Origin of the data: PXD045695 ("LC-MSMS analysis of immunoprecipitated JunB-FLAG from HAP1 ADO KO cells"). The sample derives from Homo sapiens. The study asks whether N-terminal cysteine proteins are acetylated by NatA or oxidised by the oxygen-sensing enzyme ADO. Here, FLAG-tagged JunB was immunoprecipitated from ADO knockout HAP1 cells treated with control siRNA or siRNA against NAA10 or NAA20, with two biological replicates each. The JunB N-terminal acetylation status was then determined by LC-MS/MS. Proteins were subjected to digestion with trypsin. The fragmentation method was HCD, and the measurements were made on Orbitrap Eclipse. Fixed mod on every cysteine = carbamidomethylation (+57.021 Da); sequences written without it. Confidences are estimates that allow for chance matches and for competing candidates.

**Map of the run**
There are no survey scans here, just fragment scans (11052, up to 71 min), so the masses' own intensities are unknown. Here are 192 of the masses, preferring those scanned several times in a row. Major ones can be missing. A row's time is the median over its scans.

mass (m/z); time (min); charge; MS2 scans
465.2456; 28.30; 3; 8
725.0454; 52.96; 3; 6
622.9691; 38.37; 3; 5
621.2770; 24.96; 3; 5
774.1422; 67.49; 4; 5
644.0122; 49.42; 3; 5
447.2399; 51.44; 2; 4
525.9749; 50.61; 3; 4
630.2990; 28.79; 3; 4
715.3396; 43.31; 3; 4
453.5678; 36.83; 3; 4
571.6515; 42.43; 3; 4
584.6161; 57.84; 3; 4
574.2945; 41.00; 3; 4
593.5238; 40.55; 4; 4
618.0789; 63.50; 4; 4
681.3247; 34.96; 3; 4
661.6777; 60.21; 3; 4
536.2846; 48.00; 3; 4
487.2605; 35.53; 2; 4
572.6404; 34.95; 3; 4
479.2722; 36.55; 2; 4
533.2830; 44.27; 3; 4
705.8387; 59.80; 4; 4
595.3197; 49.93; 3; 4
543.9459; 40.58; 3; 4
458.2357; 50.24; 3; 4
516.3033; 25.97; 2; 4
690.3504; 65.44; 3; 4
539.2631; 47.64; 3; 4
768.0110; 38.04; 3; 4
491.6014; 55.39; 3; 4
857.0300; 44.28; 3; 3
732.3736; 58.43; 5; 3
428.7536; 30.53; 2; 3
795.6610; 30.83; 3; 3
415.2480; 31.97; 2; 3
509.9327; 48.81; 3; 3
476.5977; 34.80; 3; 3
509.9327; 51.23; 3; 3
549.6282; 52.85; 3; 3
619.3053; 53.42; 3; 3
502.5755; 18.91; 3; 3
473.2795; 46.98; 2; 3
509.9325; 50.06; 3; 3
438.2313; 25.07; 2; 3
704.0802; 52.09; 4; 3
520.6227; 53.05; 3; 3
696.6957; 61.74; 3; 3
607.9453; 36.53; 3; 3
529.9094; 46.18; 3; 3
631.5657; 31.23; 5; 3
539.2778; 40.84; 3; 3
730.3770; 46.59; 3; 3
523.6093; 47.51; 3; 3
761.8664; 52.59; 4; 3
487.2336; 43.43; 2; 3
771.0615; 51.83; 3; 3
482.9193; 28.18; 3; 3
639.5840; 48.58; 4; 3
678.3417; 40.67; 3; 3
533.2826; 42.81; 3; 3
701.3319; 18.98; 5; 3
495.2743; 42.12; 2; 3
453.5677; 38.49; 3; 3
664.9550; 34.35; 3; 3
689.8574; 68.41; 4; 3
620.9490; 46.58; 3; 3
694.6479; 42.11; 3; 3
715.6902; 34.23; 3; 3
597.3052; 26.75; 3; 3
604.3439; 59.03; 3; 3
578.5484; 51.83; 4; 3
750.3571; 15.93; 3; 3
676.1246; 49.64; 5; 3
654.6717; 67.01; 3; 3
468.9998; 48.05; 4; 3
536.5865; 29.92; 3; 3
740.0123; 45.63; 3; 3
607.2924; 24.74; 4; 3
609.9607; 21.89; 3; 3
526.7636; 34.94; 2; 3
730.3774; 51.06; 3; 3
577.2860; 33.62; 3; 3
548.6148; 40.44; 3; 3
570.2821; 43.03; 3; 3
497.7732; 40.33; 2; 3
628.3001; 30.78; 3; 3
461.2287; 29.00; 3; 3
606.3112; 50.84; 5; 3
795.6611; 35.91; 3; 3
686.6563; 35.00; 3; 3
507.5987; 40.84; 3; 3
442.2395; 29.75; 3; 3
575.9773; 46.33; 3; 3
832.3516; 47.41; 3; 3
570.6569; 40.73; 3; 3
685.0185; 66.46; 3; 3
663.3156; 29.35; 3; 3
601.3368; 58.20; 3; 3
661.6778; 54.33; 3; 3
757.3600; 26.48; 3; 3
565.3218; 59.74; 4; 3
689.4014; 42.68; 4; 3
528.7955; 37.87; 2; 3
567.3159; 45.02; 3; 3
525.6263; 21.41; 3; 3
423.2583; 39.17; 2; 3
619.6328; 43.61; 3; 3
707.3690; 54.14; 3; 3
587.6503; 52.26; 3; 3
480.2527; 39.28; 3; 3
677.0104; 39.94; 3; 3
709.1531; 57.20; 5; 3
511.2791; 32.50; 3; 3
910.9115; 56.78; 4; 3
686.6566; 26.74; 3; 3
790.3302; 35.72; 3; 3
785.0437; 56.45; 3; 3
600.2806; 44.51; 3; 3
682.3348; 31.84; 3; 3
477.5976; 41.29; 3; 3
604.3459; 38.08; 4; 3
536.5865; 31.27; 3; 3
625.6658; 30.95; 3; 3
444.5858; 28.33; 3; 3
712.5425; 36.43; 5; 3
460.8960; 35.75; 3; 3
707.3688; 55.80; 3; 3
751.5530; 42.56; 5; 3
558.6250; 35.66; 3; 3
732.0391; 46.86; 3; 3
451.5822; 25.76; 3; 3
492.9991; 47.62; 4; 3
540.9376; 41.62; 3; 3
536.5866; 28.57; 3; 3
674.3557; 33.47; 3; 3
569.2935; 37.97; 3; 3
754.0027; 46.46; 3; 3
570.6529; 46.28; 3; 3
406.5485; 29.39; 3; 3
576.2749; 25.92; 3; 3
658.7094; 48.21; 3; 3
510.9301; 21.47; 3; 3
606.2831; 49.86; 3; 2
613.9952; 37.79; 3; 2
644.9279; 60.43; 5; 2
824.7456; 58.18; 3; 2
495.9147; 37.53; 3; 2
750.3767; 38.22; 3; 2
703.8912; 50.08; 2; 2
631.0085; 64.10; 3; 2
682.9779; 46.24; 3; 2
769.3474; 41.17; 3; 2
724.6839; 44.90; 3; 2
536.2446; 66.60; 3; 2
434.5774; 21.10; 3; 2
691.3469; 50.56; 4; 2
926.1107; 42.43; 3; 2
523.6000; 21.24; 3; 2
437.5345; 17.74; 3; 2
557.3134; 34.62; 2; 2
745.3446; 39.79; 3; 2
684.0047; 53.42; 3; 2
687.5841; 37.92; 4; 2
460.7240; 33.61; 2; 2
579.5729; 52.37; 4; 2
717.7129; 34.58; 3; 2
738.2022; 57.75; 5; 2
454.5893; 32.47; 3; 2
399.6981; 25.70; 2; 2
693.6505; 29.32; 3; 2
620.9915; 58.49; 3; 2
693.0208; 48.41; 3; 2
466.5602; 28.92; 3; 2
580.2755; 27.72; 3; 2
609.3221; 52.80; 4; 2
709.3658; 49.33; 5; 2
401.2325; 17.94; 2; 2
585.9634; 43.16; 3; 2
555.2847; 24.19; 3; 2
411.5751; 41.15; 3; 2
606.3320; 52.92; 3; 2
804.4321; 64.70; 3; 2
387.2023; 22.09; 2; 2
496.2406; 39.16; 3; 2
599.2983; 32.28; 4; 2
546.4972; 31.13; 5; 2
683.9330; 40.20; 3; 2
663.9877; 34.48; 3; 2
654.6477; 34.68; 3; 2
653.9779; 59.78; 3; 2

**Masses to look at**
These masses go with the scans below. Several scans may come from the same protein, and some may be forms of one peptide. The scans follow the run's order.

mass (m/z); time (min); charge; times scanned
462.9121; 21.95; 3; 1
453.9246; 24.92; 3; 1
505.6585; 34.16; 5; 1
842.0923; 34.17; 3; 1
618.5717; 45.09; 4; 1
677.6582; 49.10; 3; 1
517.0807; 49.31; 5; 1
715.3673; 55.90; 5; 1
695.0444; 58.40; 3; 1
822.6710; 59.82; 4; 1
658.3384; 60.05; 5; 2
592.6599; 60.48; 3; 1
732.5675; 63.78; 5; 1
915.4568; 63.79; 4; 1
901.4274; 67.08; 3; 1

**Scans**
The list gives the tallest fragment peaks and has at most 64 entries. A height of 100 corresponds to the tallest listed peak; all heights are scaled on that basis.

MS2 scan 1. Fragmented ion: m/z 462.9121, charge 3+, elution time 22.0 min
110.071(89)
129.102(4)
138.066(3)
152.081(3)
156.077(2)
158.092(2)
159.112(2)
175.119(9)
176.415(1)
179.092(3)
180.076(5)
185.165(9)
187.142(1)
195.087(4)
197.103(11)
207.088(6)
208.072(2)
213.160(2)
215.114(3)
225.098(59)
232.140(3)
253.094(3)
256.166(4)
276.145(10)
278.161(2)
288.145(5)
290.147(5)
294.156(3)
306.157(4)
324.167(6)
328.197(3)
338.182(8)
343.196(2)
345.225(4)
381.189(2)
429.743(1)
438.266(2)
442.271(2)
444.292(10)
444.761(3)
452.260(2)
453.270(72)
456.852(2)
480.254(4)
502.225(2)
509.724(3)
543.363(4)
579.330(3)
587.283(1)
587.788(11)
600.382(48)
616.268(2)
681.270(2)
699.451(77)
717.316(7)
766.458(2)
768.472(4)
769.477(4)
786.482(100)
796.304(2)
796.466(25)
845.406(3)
Ranking:
* VIDTIKTNPDDR, probable, 90%
Assigned peaks:
- y1-NH3, 158.092
- y1, 175.119
- a2, 185.165
- b2, 213.160
- y2, 290.147
- y4, 502.225
- y10(2+), 587.788
- y5, 616.268
- y6, 717.316
- y7, 845.406
Another precursor seems to contribute: HSVGVVIGR/2 at m/z 462.27, with b2 225.098, y2 232.140, b3 324.167, y3 345.225, b4 381.189, y4 444.292, b5 480.254, y5 543.363, y6 600.382, y7 699.451, y8 786.482

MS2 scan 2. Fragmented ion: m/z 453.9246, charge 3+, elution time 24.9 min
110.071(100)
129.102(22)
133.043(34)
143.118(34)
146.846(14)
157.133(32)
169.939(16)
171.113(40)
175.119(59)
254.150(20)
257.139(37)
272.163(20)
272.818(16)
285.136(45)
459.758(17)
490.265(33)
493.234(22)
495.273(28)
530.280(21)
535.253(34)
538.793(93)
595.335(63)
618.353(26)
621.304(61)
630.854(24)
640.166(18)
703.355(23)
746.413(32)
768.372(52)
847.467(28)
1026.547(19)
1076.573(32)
Ranking:
* VALSAATQKSLDR, confident, 99%
Assigned peaks:
- a2, 143.118
- b2, 171.113
- y1, 175.119
- int ALS-H2O, 254.150
- int ALS, 272.163
- y8(2+), 459.758
- y4, 490.265
- y9(2+), 495.273
- y10-NH3(2+), 530.280
- y10(2+), 538.793
- y11(2+), 595.335
- y5, 618.353
- y12(2+), 630.854
- y6, 746.413
- y7, 847.467
- y10, 1076.573

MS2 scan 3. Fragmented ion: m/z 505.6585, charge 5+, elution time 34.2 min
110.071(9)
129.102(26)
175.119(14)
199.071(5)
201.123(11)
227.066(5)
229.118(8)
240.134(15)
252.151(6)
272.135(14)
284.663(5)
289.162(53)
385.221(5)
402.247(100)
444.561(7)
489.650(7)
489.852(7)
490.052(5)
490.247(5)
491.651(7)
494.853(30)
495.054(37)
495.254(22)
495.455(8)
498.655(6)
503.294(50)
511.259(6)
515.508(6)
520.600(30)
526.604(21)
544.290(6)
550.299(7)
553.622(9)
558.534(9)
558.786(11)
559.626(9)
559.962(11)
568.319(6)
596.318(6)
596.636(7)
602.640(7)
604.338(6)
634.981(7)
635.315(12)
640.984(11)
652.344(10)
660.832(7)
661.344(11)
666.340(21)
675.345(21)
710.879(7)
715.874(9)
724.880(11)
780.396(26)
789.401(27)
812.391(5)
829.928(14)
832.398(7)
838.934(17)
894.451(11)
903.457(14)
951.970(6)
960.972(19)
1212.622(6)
Ranking:
* EKLQRDLEAEHVEVEDTTLNR, confident, 99%
Assigned peaks:
- imm H, 110.071
- y1, 175.119
- int DL-CO, 201.123
- int DL, 229.118
- b2-H2O, 240.134
- y4(2+), 252.151
- y2-NH3, 272.135
- y2, 289.162
- y3-NH3, 385.221
- y3, 402.247
- y4, 503.294
- b13(3+), 526.604
- b14(3+), 559.626
- b14(3+) iso1, 559.962
- b15(3+), 602.640
- y5, 604.338
- b16(3+), 640.984
- b11-H2O(2+), 666.340
- b11(2+), 675.345
- b12-H2O(2+), 715.874
- b12(2+), 724.880
- b13-H2O(2+), 780.396
- b13(2+), 789.401
- y14-H2O(2+), 812.391
- b14-H2O(2+), 829.928
- b14(2+), 838.934
- b15-H2O(2+), 894.451
- b15(2+), 903.457
- b16-H2O(2+), 951.970
- b16(2+), 960.972
- b10, 1212.622

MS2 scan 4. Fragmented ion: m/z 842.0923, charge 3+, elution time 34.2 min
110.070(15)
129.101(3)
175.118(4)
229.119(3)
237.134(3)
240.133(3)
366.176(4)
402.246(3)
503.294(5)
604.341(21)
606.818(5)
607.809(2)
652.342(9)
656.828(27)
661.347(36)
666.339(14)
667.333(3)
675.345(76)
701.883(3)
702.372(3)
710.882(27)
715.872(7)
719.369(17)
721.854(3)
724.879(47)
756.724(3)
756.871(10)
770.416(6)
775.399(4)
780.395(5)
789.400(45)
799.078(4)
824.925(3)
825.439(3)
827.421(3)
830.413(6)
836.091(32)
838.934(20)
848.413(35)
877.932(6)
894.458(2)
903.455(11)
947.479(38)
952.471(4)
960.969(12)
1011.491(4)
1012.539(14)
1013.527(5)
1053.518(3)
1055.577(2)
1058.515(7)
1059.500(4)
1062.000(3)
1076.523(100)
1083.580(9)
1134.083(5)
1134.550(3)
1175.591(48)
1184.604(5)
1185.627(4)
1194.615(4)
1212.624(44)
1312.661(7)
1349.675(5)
Same neutral mass as scan 3, in a different charge state and at about the same time. The peaks in common include scan 3's b13(2+), b14(2+), b15(2+), b16(2+), y1, y3, y4 and y5.
Ranking:
* EKLQRDLEAEHVEVEDTTLNR, confident, 99%
Assigned peaks:
- imm H, 110.070
- y1, 175.118
- int DL, 229.119
- int HV, 237.134
- b2-H2O, 240.133
- int EHV, 366.176
- y3, 402.246
- y4, 503.294
- y5, 604.341
- b10(2+), 606.818
- y11(2+), 656.828
- b11-H2O(2+), 666.339
- b11(2+), 675.345
- b12-H2O(2+), 715.872
- y6, 719.369
- b12(2+), 724.879
- y13(2+), 756.871
- b6, 770.416
- b13-H2O(2+), 780.395
- b13(2+), 789.400
- y20(3+), 799.078
- precursor-H2O(3+), 836.091
- b14(2+), 838.934
- y7, 848.413
- y15(2+), 877.932
- b15-H2O(2+), 894.458
- b15(2+), 903.455
- y8, 947.479
- b16(2+), 960.969
- b17(2+), 1011.491
- b8, 1012.539
- y9-H2O, 1058.515
- y9-NH3, 1059.500
- y9, 1076.523
- b9, 1083.580
- y10, 1175.591
- b10-H2O, 1194.615
- b10, 1212.624
- y11, 1312.661
- b11, 1349.675

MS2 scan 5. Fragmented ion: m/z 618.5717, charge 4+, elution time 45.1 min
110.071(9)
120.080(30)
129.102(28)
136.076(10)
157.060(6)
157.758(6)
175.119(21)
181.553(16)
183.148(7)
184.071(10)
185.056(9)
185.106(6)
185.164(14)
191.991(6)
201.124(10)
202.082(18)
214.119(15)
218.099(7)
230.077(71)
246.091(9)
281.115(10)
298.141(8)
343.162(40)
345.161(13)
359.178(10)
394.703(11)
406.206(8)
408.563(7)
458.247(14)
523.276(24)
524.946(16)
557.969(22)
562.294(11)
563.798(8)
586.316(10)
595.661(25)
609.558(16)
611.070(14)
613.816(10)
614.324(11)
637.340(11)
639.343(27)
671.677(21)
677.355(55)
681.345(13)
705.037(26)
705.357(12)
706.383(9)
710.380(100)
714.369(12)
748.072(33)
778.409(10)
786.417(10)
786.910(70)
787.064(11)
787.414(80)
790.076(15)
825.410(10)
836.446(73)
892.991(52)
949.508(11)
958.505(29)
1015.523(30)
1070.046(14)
Ranking:
* NDIVNMLVGNKIDKENREVDR, confident, 99%
Assigned peaks:
- y1, 175.119
- a2, 202.082
- int VN, 214.119
- int NM-CO, 218.099
- b2, 230.077
- int NM, 246.091
- b3, 343.162
- int VNM, 345.161
- int NML, 359.178
- y6(2+), 394.703
- int IVNM, 458.247
- y8(2+), 523.276
- y13(3+), 524.946
- y14(3+), 557.969
- y15(3+), 595.661
- precursor-NH3(4+), 614.324
- y10(2+), 637.340
- y16(3+), 639.343
- y17(3+), 677.355
- b13-NH3(2+), 705.357
- y18(3+), 710.380
- y19(3+), 748.072
- y13-NH3(2+), 778.409
- y20(3+), 786.417
- y13(2+), 786.910
- y13(2+) iso1, 787.414
- y14(2+), 836.446
- y15(2+), 892.991
- y16-H2O(2+), 949.508
- y16(2+), 958.505
- y17(2+), 1015.523

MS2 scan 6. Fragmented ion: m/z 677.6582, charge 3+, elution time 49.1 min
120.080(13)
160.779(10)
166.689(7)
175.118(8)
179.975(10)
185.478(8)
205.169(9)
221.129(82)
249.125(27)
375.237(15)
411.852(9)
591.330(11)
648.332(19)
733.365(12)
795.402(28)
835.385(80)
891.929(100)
Ranking:
* TFISQERDCVFGTDSLR, probable, 90%
Assigned peaks:
- imm F, 120.080
- y1, 175.118
- a2, 221.129
- b2, 249.125
- y3, 375.237
- y6, 648.332
- y7, 795.402
- y14(2+), 835.385
- y15(2+), 891.929

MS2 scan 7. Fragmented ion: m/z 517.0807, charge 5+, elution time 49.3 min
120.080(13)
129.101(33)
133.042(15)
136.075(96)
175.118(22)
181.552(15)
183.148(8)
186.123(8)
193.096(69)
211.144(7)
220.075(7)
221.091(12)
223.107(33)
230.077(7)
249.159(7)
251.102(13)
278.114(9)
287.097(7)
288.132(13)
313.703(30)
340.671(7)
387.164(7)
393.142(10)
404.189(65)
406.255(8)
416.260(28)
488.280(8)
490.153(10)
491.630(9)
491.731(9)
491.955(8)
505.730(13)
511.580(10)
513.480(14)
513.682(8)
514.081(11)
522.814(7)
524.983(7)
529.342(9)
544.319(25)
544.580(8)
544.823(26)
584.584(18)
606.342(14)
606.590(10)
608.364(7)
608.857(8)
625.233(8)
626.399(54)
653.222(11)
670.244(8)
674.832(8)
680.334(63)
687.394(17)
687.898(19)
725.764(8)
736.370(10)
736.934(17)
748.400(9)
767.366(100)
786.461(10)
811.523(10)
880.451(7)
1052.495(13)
Ranking:
* CSCSFRVLVVSAKFEGKPLLQR, probable, 90%
Assigned peaks:
- imm F, 120.080
- a1, 133.042
- y1, 175.118
- a2, 220.075
- y5(2+), 313.703
- y7(2+), 406.255
- y3, 416.260
- y13(3+), 491.630
- b8(2+), 505.730
- precursor-H2O(5+), 513.480
- precursor-NH3(5+), 513.682
- y4, 529.342
- y9(2+), 544.319
- y9(2+) iso1, 544.823
- y10(2+), 608.364
- y5, 626.399
- b12-H2O(2+), 674.832
- y12(2+), 687.394
- y12(2+) iso1, 687.898
- y13(2+), 736.934
- y14(2+), 786.461
- y7, 811.523

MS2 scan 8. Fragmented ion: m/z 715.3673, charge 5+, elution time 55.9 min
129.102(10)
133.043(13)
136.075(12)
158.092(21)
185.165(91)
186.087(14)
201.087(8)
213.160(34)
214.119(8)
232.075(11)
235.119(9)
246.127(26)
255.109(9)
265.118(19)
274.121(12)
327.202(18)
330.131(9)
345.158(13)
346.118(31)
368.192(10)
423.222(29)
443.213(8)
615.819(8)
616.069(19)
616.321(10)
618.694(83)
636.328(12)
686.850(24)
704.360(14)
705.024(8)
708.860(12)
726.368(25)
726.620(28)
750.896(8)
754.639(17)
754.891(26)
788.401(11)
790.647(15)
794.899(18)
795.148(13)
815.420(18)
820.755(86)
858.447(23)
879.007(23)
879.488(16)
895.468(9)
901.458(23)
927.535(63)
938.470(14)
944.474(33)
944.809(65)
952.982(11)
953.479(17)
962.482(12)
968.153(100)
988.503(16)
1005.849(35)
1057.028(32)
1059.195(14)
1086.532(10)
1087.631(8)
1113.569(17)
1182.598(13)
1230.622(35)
Ranking:
* LVNACLAEELPHIHAFEQKTLTPDQWARER, confident, 99%
Assigned peaks:
- imm C(cam), 133.043
- y1-NH3, 158.092
- a2, 185.165
- int NA, 186.087
- int AE, 201.087
- b2, 213.160
- int VN, 214.119
- int AC, 232.075
- int PH, 235.119
- int CL-CO, 246.127
- int CL, 274.121
- b3, 327.202
- int AEE, 330.131
- int ACL, 345.158
- int NAC, 346.118
- y6(2+), 423.222
- int LAEE, 443.213
- y10(2+), 636.328
- y11(2+), 686.850
- y17(3+), 705.024
- y12(2+), 750.896
- y19(3+), 788.401
- y20(3+), 820.755
- y21(3+), 858.447
- y22(3+), 901.458
- y23(3+), 944.474
- y23(3+) iso1, 944.809
- y15(2+), 952.982
- y15(2+) iso1, 953.479
- y24(3+), 968.153
- y16(2+), 988.503
- y25(3+), 1005.849
- y17(2+), 1057.028
- y26(3+), 1059.195
- b10, 1113.569
- y20(2+), 1230.622

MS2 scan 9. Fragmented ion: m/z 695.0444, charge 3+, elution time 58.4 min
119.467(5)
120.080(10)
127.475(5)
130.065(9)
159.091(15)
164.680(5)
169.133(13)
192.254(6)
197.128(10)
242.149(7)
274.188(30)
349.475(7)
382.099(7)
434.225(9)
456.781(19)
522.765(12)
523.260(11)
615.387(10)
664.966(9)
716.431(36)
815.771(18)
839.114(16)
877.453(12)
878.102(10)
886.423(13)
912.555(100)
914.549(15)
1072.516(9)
Ranking:
* IQEKTGNDWVPVTIIDVR, probable, 90%
Assigned peaks:
- imm W, 159.091
- int VP-CO, 169.133
- int VP, 197.128
- b2, 242.149
- y2, 274.188
- y8(2+), 456.781
- y5, 615.387
- y6, 716.431
- b8, 886.423
- y8, 912.555
- b9, 1072.516

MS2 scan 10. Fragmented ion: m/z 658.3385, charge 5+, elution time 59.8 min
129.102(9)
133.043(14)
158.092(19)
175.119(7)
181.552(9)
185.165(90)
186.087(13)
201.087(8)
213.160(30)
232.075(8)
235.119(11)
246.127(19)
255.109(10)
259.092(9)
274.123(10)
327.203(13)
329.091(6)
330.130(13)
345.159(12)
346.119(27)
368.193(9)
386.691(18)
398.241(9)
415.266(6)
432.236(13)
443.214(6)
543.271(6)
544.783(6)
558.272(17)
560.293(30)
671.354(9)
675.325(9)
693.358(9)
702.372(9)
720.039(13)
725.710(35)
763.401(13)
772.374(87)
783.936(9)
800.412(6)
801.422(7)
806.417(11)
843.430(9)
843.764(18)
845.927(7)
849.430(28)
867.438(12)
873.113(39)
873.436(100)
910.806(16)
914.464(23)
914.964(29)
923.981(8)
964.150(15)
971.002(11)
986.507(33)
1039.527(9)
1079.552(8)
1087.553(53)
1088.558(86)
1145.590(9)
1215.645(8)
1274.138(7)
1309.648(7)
Relative to scan 8, the neutral mass is about 285.14 Da lighter. Recurring here: that scan's b2 and b3. Shifted by that mass, divided by the ion's charge: scan 8's y16(2+) to 845.927 (y14(2+) here), y17(2+) to 914.464 (y15(2+) here), y19(3+) to 693.358 (y17(3+) here), y20(3+) to 725.710 (y18(3+) here), y21(3+) to 763.401 (y19(3+) here).
Ranking:
* LVNACLAEELPHIHAFEQKTLTPDQWAR, confident, 99%
Assigned peaks:
- imm C(cam), 133.043
- y1-NH3, 158.092
- y1, 175.119
- a2, 185.165
- int NA, 186.087
- int AE, 201.087
- b2, 213.160
- int AC, 232.075
- int PH, 235.119
- int CL-CO, 246.127
- int EE, 259.092
- int CL, 274.123
- b3, 327.203
- int AEE, 330.130
- int ACL, 345.159
- int NAC, 346.119
- y6(2+), 386.691
- b4, 398.241
- y3, 432.236
- int LAEE, 443.214
- y4-NH3, 543.271
- b5, 558.272
- y4, 560.293
- b6, 671.354
- y5, 675.325
- y17(3+), 693.358
- y18(3+), 725.710
- y19(3+), 763.401
- y6, 772.374
- y20(3+), 806.417
- y14(2+), 845.927
- y21(3+), 849.430
- y22(3+), 873.113
- y23(3+), 910.806
- y15(2+), 914.464
- y15(2+) iso1, 914.964
- y24(3+), 964.150
- y16(2+), 971.002
- y8, 986.507
- y17(2+), 1039.527
- y18-NH3(2+), 1079.552
- y9, 1087.553
- y10, 1215.645

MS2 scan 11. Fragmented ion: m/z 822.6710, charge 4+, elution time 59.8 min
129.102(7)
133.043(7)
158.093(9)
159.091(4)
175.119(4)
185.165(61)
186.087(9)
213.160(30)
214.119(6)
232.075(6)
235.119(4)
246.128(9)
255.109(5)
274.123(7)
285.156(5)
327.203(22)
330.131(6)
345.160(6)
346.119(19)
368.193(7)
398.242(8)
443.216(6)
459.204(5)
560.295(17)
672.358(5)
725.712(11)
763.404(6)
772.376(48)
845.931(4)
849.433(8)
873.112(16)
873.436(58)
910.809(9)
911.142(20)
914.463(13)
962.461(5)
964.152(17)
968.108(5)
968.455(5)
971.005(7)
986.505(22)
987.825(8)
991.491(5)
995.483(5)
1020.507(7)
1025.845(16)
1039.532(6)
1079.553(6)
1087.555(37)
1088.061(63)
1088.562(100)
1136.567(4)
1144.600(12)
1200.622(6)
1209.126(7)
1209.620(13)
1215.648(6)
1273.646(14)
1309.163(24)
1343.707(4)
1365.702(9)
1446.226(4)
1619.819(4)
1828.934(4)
Same neutral mass as scan 10, at another charge and at about the same time. The peaks in common include that scan's y16(2+), y17(2+), y18(3+), y19(3+), y21(3+), y22(3+), y23(3+) and y24(3+).
Ranking:
* LVNACLAEELPHIHAFEQKTLTPDQWAR, confident, 99%
Assigned peaks:
- imm C(cam), 133.043
- y1-NH3, 158.093
- imm W, 159.091
- y1, 175.119
- a2, 185.165
- int NA, 186.087
- b2, 213.160
- int VN, 214.119
- int AC, 232.075
- int PH, 235.119
- int CL-CO, 246.128
- int CL, 274.123
- int VNA, 285.156
- b3, 327.203
- int AEE, 330.131
- int ACL, 345.160
- int NAC, 346.119
- b4, 398.242
- int LAEE, 443.216
- int NACL, 459.204
- y4, 560.295
- y11(2+), 672.358
- y18(3+), 725.712
- y19(3+), 763.404
- y6, 772.376
- y14(2+), 845.931
- y21(3+), 849.433
- y22(3+), 873.112
- y23(3+), 910.809
- y23(3+) iso1, 911.142
- y15(2+), 914.463
- y24(3+), 964.152
- y16(2+), 971.005
- y8, 986.505
- y25(3+), 987.825
- y26(3+), 1025.845
- y17(2+), 1039.532
- y18-NH3(2+), 1079.553
- y9, 1087.555
- y18(2+), 1088.061
- y18(2+) iso1, 1088.562
- y19(2+), 1144.600
- y20(2+), 1209.126
- y20(2+) iso1, 1209.620
- y10, 1215.648
- y21(2+), 1273.646
- y22(2+), 1309.163
- y11, 1343.707
- y23(2+), 1365.702
- y13, 1619.819

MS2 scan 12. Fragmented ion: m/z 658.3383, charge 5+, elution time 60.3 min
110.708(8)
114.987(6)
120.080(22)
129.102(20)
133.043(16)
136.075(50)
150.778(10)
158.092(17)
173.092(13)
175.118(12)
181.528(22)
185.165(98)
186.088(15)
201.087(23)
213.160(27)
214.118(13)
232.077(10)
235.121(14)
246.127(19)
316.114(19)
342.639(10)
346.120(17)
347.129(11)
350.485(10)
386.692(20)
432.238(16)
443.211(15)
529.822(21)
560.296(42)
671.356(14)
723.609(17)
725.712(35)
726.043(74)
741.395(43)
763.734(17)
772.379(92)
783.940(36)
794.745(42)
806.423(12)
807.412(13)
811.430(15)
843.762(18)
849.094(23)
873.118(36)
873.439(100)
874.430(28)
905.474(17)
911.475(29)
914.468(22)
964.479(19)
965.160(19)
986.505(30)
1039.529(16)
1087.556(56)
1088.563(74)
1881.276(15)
Same neutral mass as scan 11, in a different charge state and at about the same time. The peaks in common include that scan's y4, y6, y8, y9, y15(2+), y17(2+), y18(3+) and y22(3+).
Ranking:
* LVNACLAEELPHIHAFEQKTLTPDQWAR, probable, 90%
Assigned peaks:
- imm F, 120.080
- imm C(cam), 133.043
- y1-NH3, 158.092
- y1, 175.118
- a2, 185.165
- b2, 213.160
- int NAC, 346.120
- y6(2+), 386.692
- y3, 432.238
- y4, 560.296
- b6, 671.356
- y18(3+), 725.712
- y18(3+) iso1, 726.043
- y6, 772.379
- y20(3+), 806.423
- y22(3+), 873.118
- y15(2+), 914.468
- b17-NH3(2+), 964.479
- y8, 986.505
- y17(2+), 1039.529
- y9, 1087.556
- y9 iso1, 1088.563

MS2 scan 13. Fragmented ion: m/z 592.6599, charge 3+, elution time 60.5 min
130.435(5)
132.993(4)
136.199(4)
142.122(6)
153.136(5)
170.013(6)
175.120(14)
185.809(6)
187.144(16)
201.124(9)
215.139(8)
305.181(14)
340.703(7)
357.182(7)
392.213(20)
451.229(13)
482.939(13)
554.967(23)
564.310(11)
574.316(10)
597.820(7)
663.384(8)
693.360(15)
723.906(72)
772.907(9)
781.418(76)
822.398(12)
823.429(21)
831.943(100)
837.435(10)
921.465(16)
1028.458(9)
Ranking:
* ITDLRKQVEELFER, confident, 99%
Assigned peaks:
- y1, 175.120
- a2, 187.144
- b2, 215.139
- y3, 451.229
- y11(3+), 482.939
- y13(3+), 554.967
- y4, 564.310
- b10-H2O(2+), 597.820
- y5, 693.360
- y11(2+), 723.906
- y12-NH3(2+), 772.907
- y12(2+), 781.418
- y6, 822.398
- y13-NH3(2+), 823.429
- y13(2+), 831.943
- y7, 921.465

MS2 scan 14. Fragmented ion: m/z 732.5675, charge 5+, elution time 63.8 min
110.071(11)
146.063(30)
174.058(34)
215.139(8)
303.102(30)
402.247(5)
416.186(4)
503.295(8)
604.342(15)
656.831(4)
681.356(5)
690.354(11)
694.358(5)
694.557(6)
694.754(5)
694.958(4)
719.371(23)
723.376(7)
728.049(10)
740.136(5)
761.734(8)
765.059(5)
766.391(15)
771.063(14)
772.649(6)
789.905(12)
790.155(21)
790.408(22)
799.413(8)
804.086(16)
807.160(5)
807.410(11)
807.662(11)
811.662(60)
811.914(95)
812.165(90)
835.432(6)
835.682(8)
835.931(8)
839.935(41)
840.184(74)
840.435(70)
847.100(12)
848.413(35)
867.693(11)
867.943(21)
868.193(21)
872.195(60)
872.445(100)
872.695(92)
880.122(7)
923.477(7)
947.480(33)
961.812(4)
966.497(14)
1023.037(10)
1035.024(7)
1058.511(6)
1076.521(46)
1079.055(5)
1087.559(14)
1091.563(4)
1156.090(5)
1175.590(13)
Relative to scan 3, the neutral mass is about 1134.54 Da heavier. Shared peaks include that scan's y3, y4 and y5.
Ranking:
* [+42.0106]-MELSAEYLREKLQRDLEAEHVEVEDTTLNR, probable, 90%
Assigned peaks:
- imm H, 110.071
- a1, 146.063
- b1, 174.058
- b2, 303.102
- y3, 402.247
- b3, 416.186
- y4, 503.295
- y5, 604.342
- y11(2+), 656.831
- y6, 719.371
- y7, 848.413
- y8, 947.480
- y9-H2O, 1058.511
- y9, 1076.521
- y10, 1175.590

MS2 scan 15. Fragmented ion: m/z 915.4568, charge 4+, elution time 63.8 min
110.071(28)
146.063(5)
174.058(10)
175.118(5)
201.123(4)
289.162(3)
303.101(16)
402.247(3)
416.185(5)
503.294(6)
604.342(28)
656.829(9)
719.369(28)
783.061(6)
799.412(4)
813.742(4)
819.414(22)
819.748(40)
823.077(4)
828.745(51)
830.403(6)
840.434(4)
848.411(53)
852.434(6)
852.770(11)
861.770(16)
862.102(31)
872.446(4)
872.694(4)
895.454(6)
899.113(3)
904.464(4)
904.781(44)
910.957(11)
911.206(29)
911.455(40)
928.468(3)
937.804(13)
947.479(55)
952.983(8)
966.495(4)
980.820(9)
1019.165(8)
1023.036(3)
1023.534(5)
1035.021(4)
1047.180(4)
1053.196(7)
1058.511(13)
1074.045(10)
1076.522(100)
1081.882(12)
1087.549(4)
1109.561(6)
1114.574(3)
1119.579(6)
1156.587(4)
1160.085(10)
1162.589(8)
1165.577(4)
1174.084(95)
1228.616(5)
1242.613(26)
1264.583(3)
Same neutral mass as scan 14, at another charge and at about the same time. Recurring here: scan 14's y3, y4, y5, y6, y7, y8, y9 and y11(2+).
Ranking:
* [+42.0106]-MELSAEYLREKLQRDLEAEHVEVEDTTLNR, confident, 99%
Assigned peaks:
- imm H, 110.071
- a1, 146.063
- b1, 174.058
- y1, 175.118
- int LS, 201.123
- y2, 289.162
- b2, 303.101
- y3, 402.247
- b3, 416.185
- y4, 503.294
- y5, 604.342
- y11(2+), 656.829
- y6, 719.369
- b19(3+), 783.061
- b20(3+), 828.745
- y7-H2O, 830.403
- y7, 848.411
- b21(3+), 861.770
- b21(3+) iso1, 862.102
- b22(3+), 904.781
- precursor-H2O(4+), 910.957
- precursor-NH3(4+), 911.206
- precursor-NH3(4+) iso1, 911.455
- b23(3+), 937.804
- y8, 947.479
- b15(2+), 952.983
- b24(3+), 980.820
- b25(3+), 1019.165
- y9-H2O, 1058.511
- b17(2+), 1074.045
- y9, 1076.522
- y27(3+), 1081.882
- b18(2+), 1109.561
- y28(3+), 1119.579
- y29(3+), 1162.589
- b19-NH3(2+), 1165.577
- b19(2+), 1174.084
- b20(2+), 1242.613
- b10, 1264.583

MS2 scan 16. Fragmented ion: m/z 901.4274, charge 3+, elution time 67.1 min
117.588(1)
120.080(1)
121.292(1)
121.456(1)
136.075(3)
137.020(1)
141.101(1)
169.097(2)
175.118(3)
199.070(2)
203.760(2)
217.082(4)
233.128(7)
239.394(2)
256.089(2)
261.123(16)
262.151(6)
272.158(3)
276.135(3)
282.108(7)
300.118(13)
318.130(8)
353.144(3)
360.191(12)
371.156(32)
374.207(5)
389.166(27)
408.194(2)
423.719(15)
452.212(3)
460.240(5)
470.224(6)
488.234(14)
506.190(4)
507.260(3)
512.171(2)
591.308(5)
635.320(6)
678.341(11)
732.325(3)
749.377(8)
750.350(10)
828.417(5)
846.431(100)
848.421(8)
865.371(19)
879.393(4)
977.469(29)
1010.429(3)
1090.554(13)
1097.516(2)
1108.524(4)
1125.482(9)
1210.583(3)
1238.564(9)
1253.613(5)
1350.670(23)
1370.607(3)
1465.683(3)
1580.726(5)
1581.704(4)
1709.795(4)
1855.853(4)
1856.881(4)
Ranking:
* DTTAVPYVFQDDPYLMPASSLESR, confident, 99%
Assigned peaks:
- imm F, 120.080
- imm Y, 136.075
- int PA-CO, 141.101
- int PA, 169.097
- y1, 175.118
- b2-H2O, 199.070
- b2, 217.082
- int PY-CO, 233.128
- int PY, 261.123
- y2, 262.151
- int TAV, 272.158
- int FQ, 276.135
- b3-H2O, 300.118
- b3, 318.130
- int VPY, 360.191
- b4-H2O, 371.156
- int PYL, 374.207
- b4, 389.166
- int YLM, 408.194
- y8(2+), 423.719
- a5, 460.240
- b5-H2O, 470.224
- b5, 488.234
- int FQDD, 506.190
- int PYVF, 507.260
- y5, 591.308
- int PYVFQ, 635.320
- y6, 678.341
- y7, 749.377
- y8-H2O, 828.417
- y8, 846.431
- y9, 977.469
- y10, 1090.554
- y11, 1253.613
- y12, 1350.670
- y14, 1580.726
- y16, 1855.853

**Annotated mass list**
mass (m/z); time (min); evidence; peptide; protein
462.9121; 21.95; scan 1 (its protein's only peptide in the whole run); VIDTIKTNPDDR; TYMS (rests on one peptide)
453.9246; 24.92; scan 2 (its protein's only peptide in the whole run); VALSAATQKSLDR; CCP110 (rests on one peptide)
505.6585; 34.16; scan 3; EKLQRDLEAEHVEVEDTTLNR; BOLA2
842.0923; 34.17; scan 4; EKLQRDLEAEHVEVEDTTLNR; BOLA2
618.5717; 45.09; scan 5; NDIVNMLVGNKIDKENREVDR; RAB18
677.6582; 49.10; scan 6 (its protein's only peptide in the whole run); TFISQERDCVFGTDSLR; PALB2 (rests on one peptide)
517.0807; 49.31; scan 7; CSCSFRVLVVSAKFEGKPLLQR; BOLA2
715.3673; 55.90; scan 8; LVNACLAEELPHIHAFEQKTLTPDQWARER; BOLA2
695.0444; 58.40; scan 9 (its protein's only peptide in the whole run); IQEKTGNDWVPVTIIDVR; N4BP2L2 (rests on one peptide)
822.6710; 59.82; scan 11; LVNACLAEELPHIHAFEQKTLTPDQWAR; BOLA2
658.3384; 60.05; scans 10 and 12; LVNACLAEELPHIHAFEQKTLTPDQWAR; BOLA2
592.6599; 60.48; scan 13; ITDLRKQVEELFER; GTF2I
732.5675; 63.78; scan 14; [+42.0106]-MELSAEYLREKLQRDLEAEHVEVEDTTLNR; BOLA2
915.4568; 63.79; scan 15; [+42.0106]-MELSAEYLREKLQRDLEAEHVEVEDTTLNR; BOLA2
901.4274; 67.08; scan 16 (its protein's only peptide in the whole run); DTTAVPYVFQDDPYLMPASSLESR; PTCD3 (rests on one peptide)

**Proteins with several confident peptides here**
- Scans 3, 4, 7, 8, 10, 11, 12, 14 and 15: 5 peptides of BolA-like protein 2 (BOLA2, Q9H3K6). These scans cover residues 1-52 and 55-84 of its 86 residues.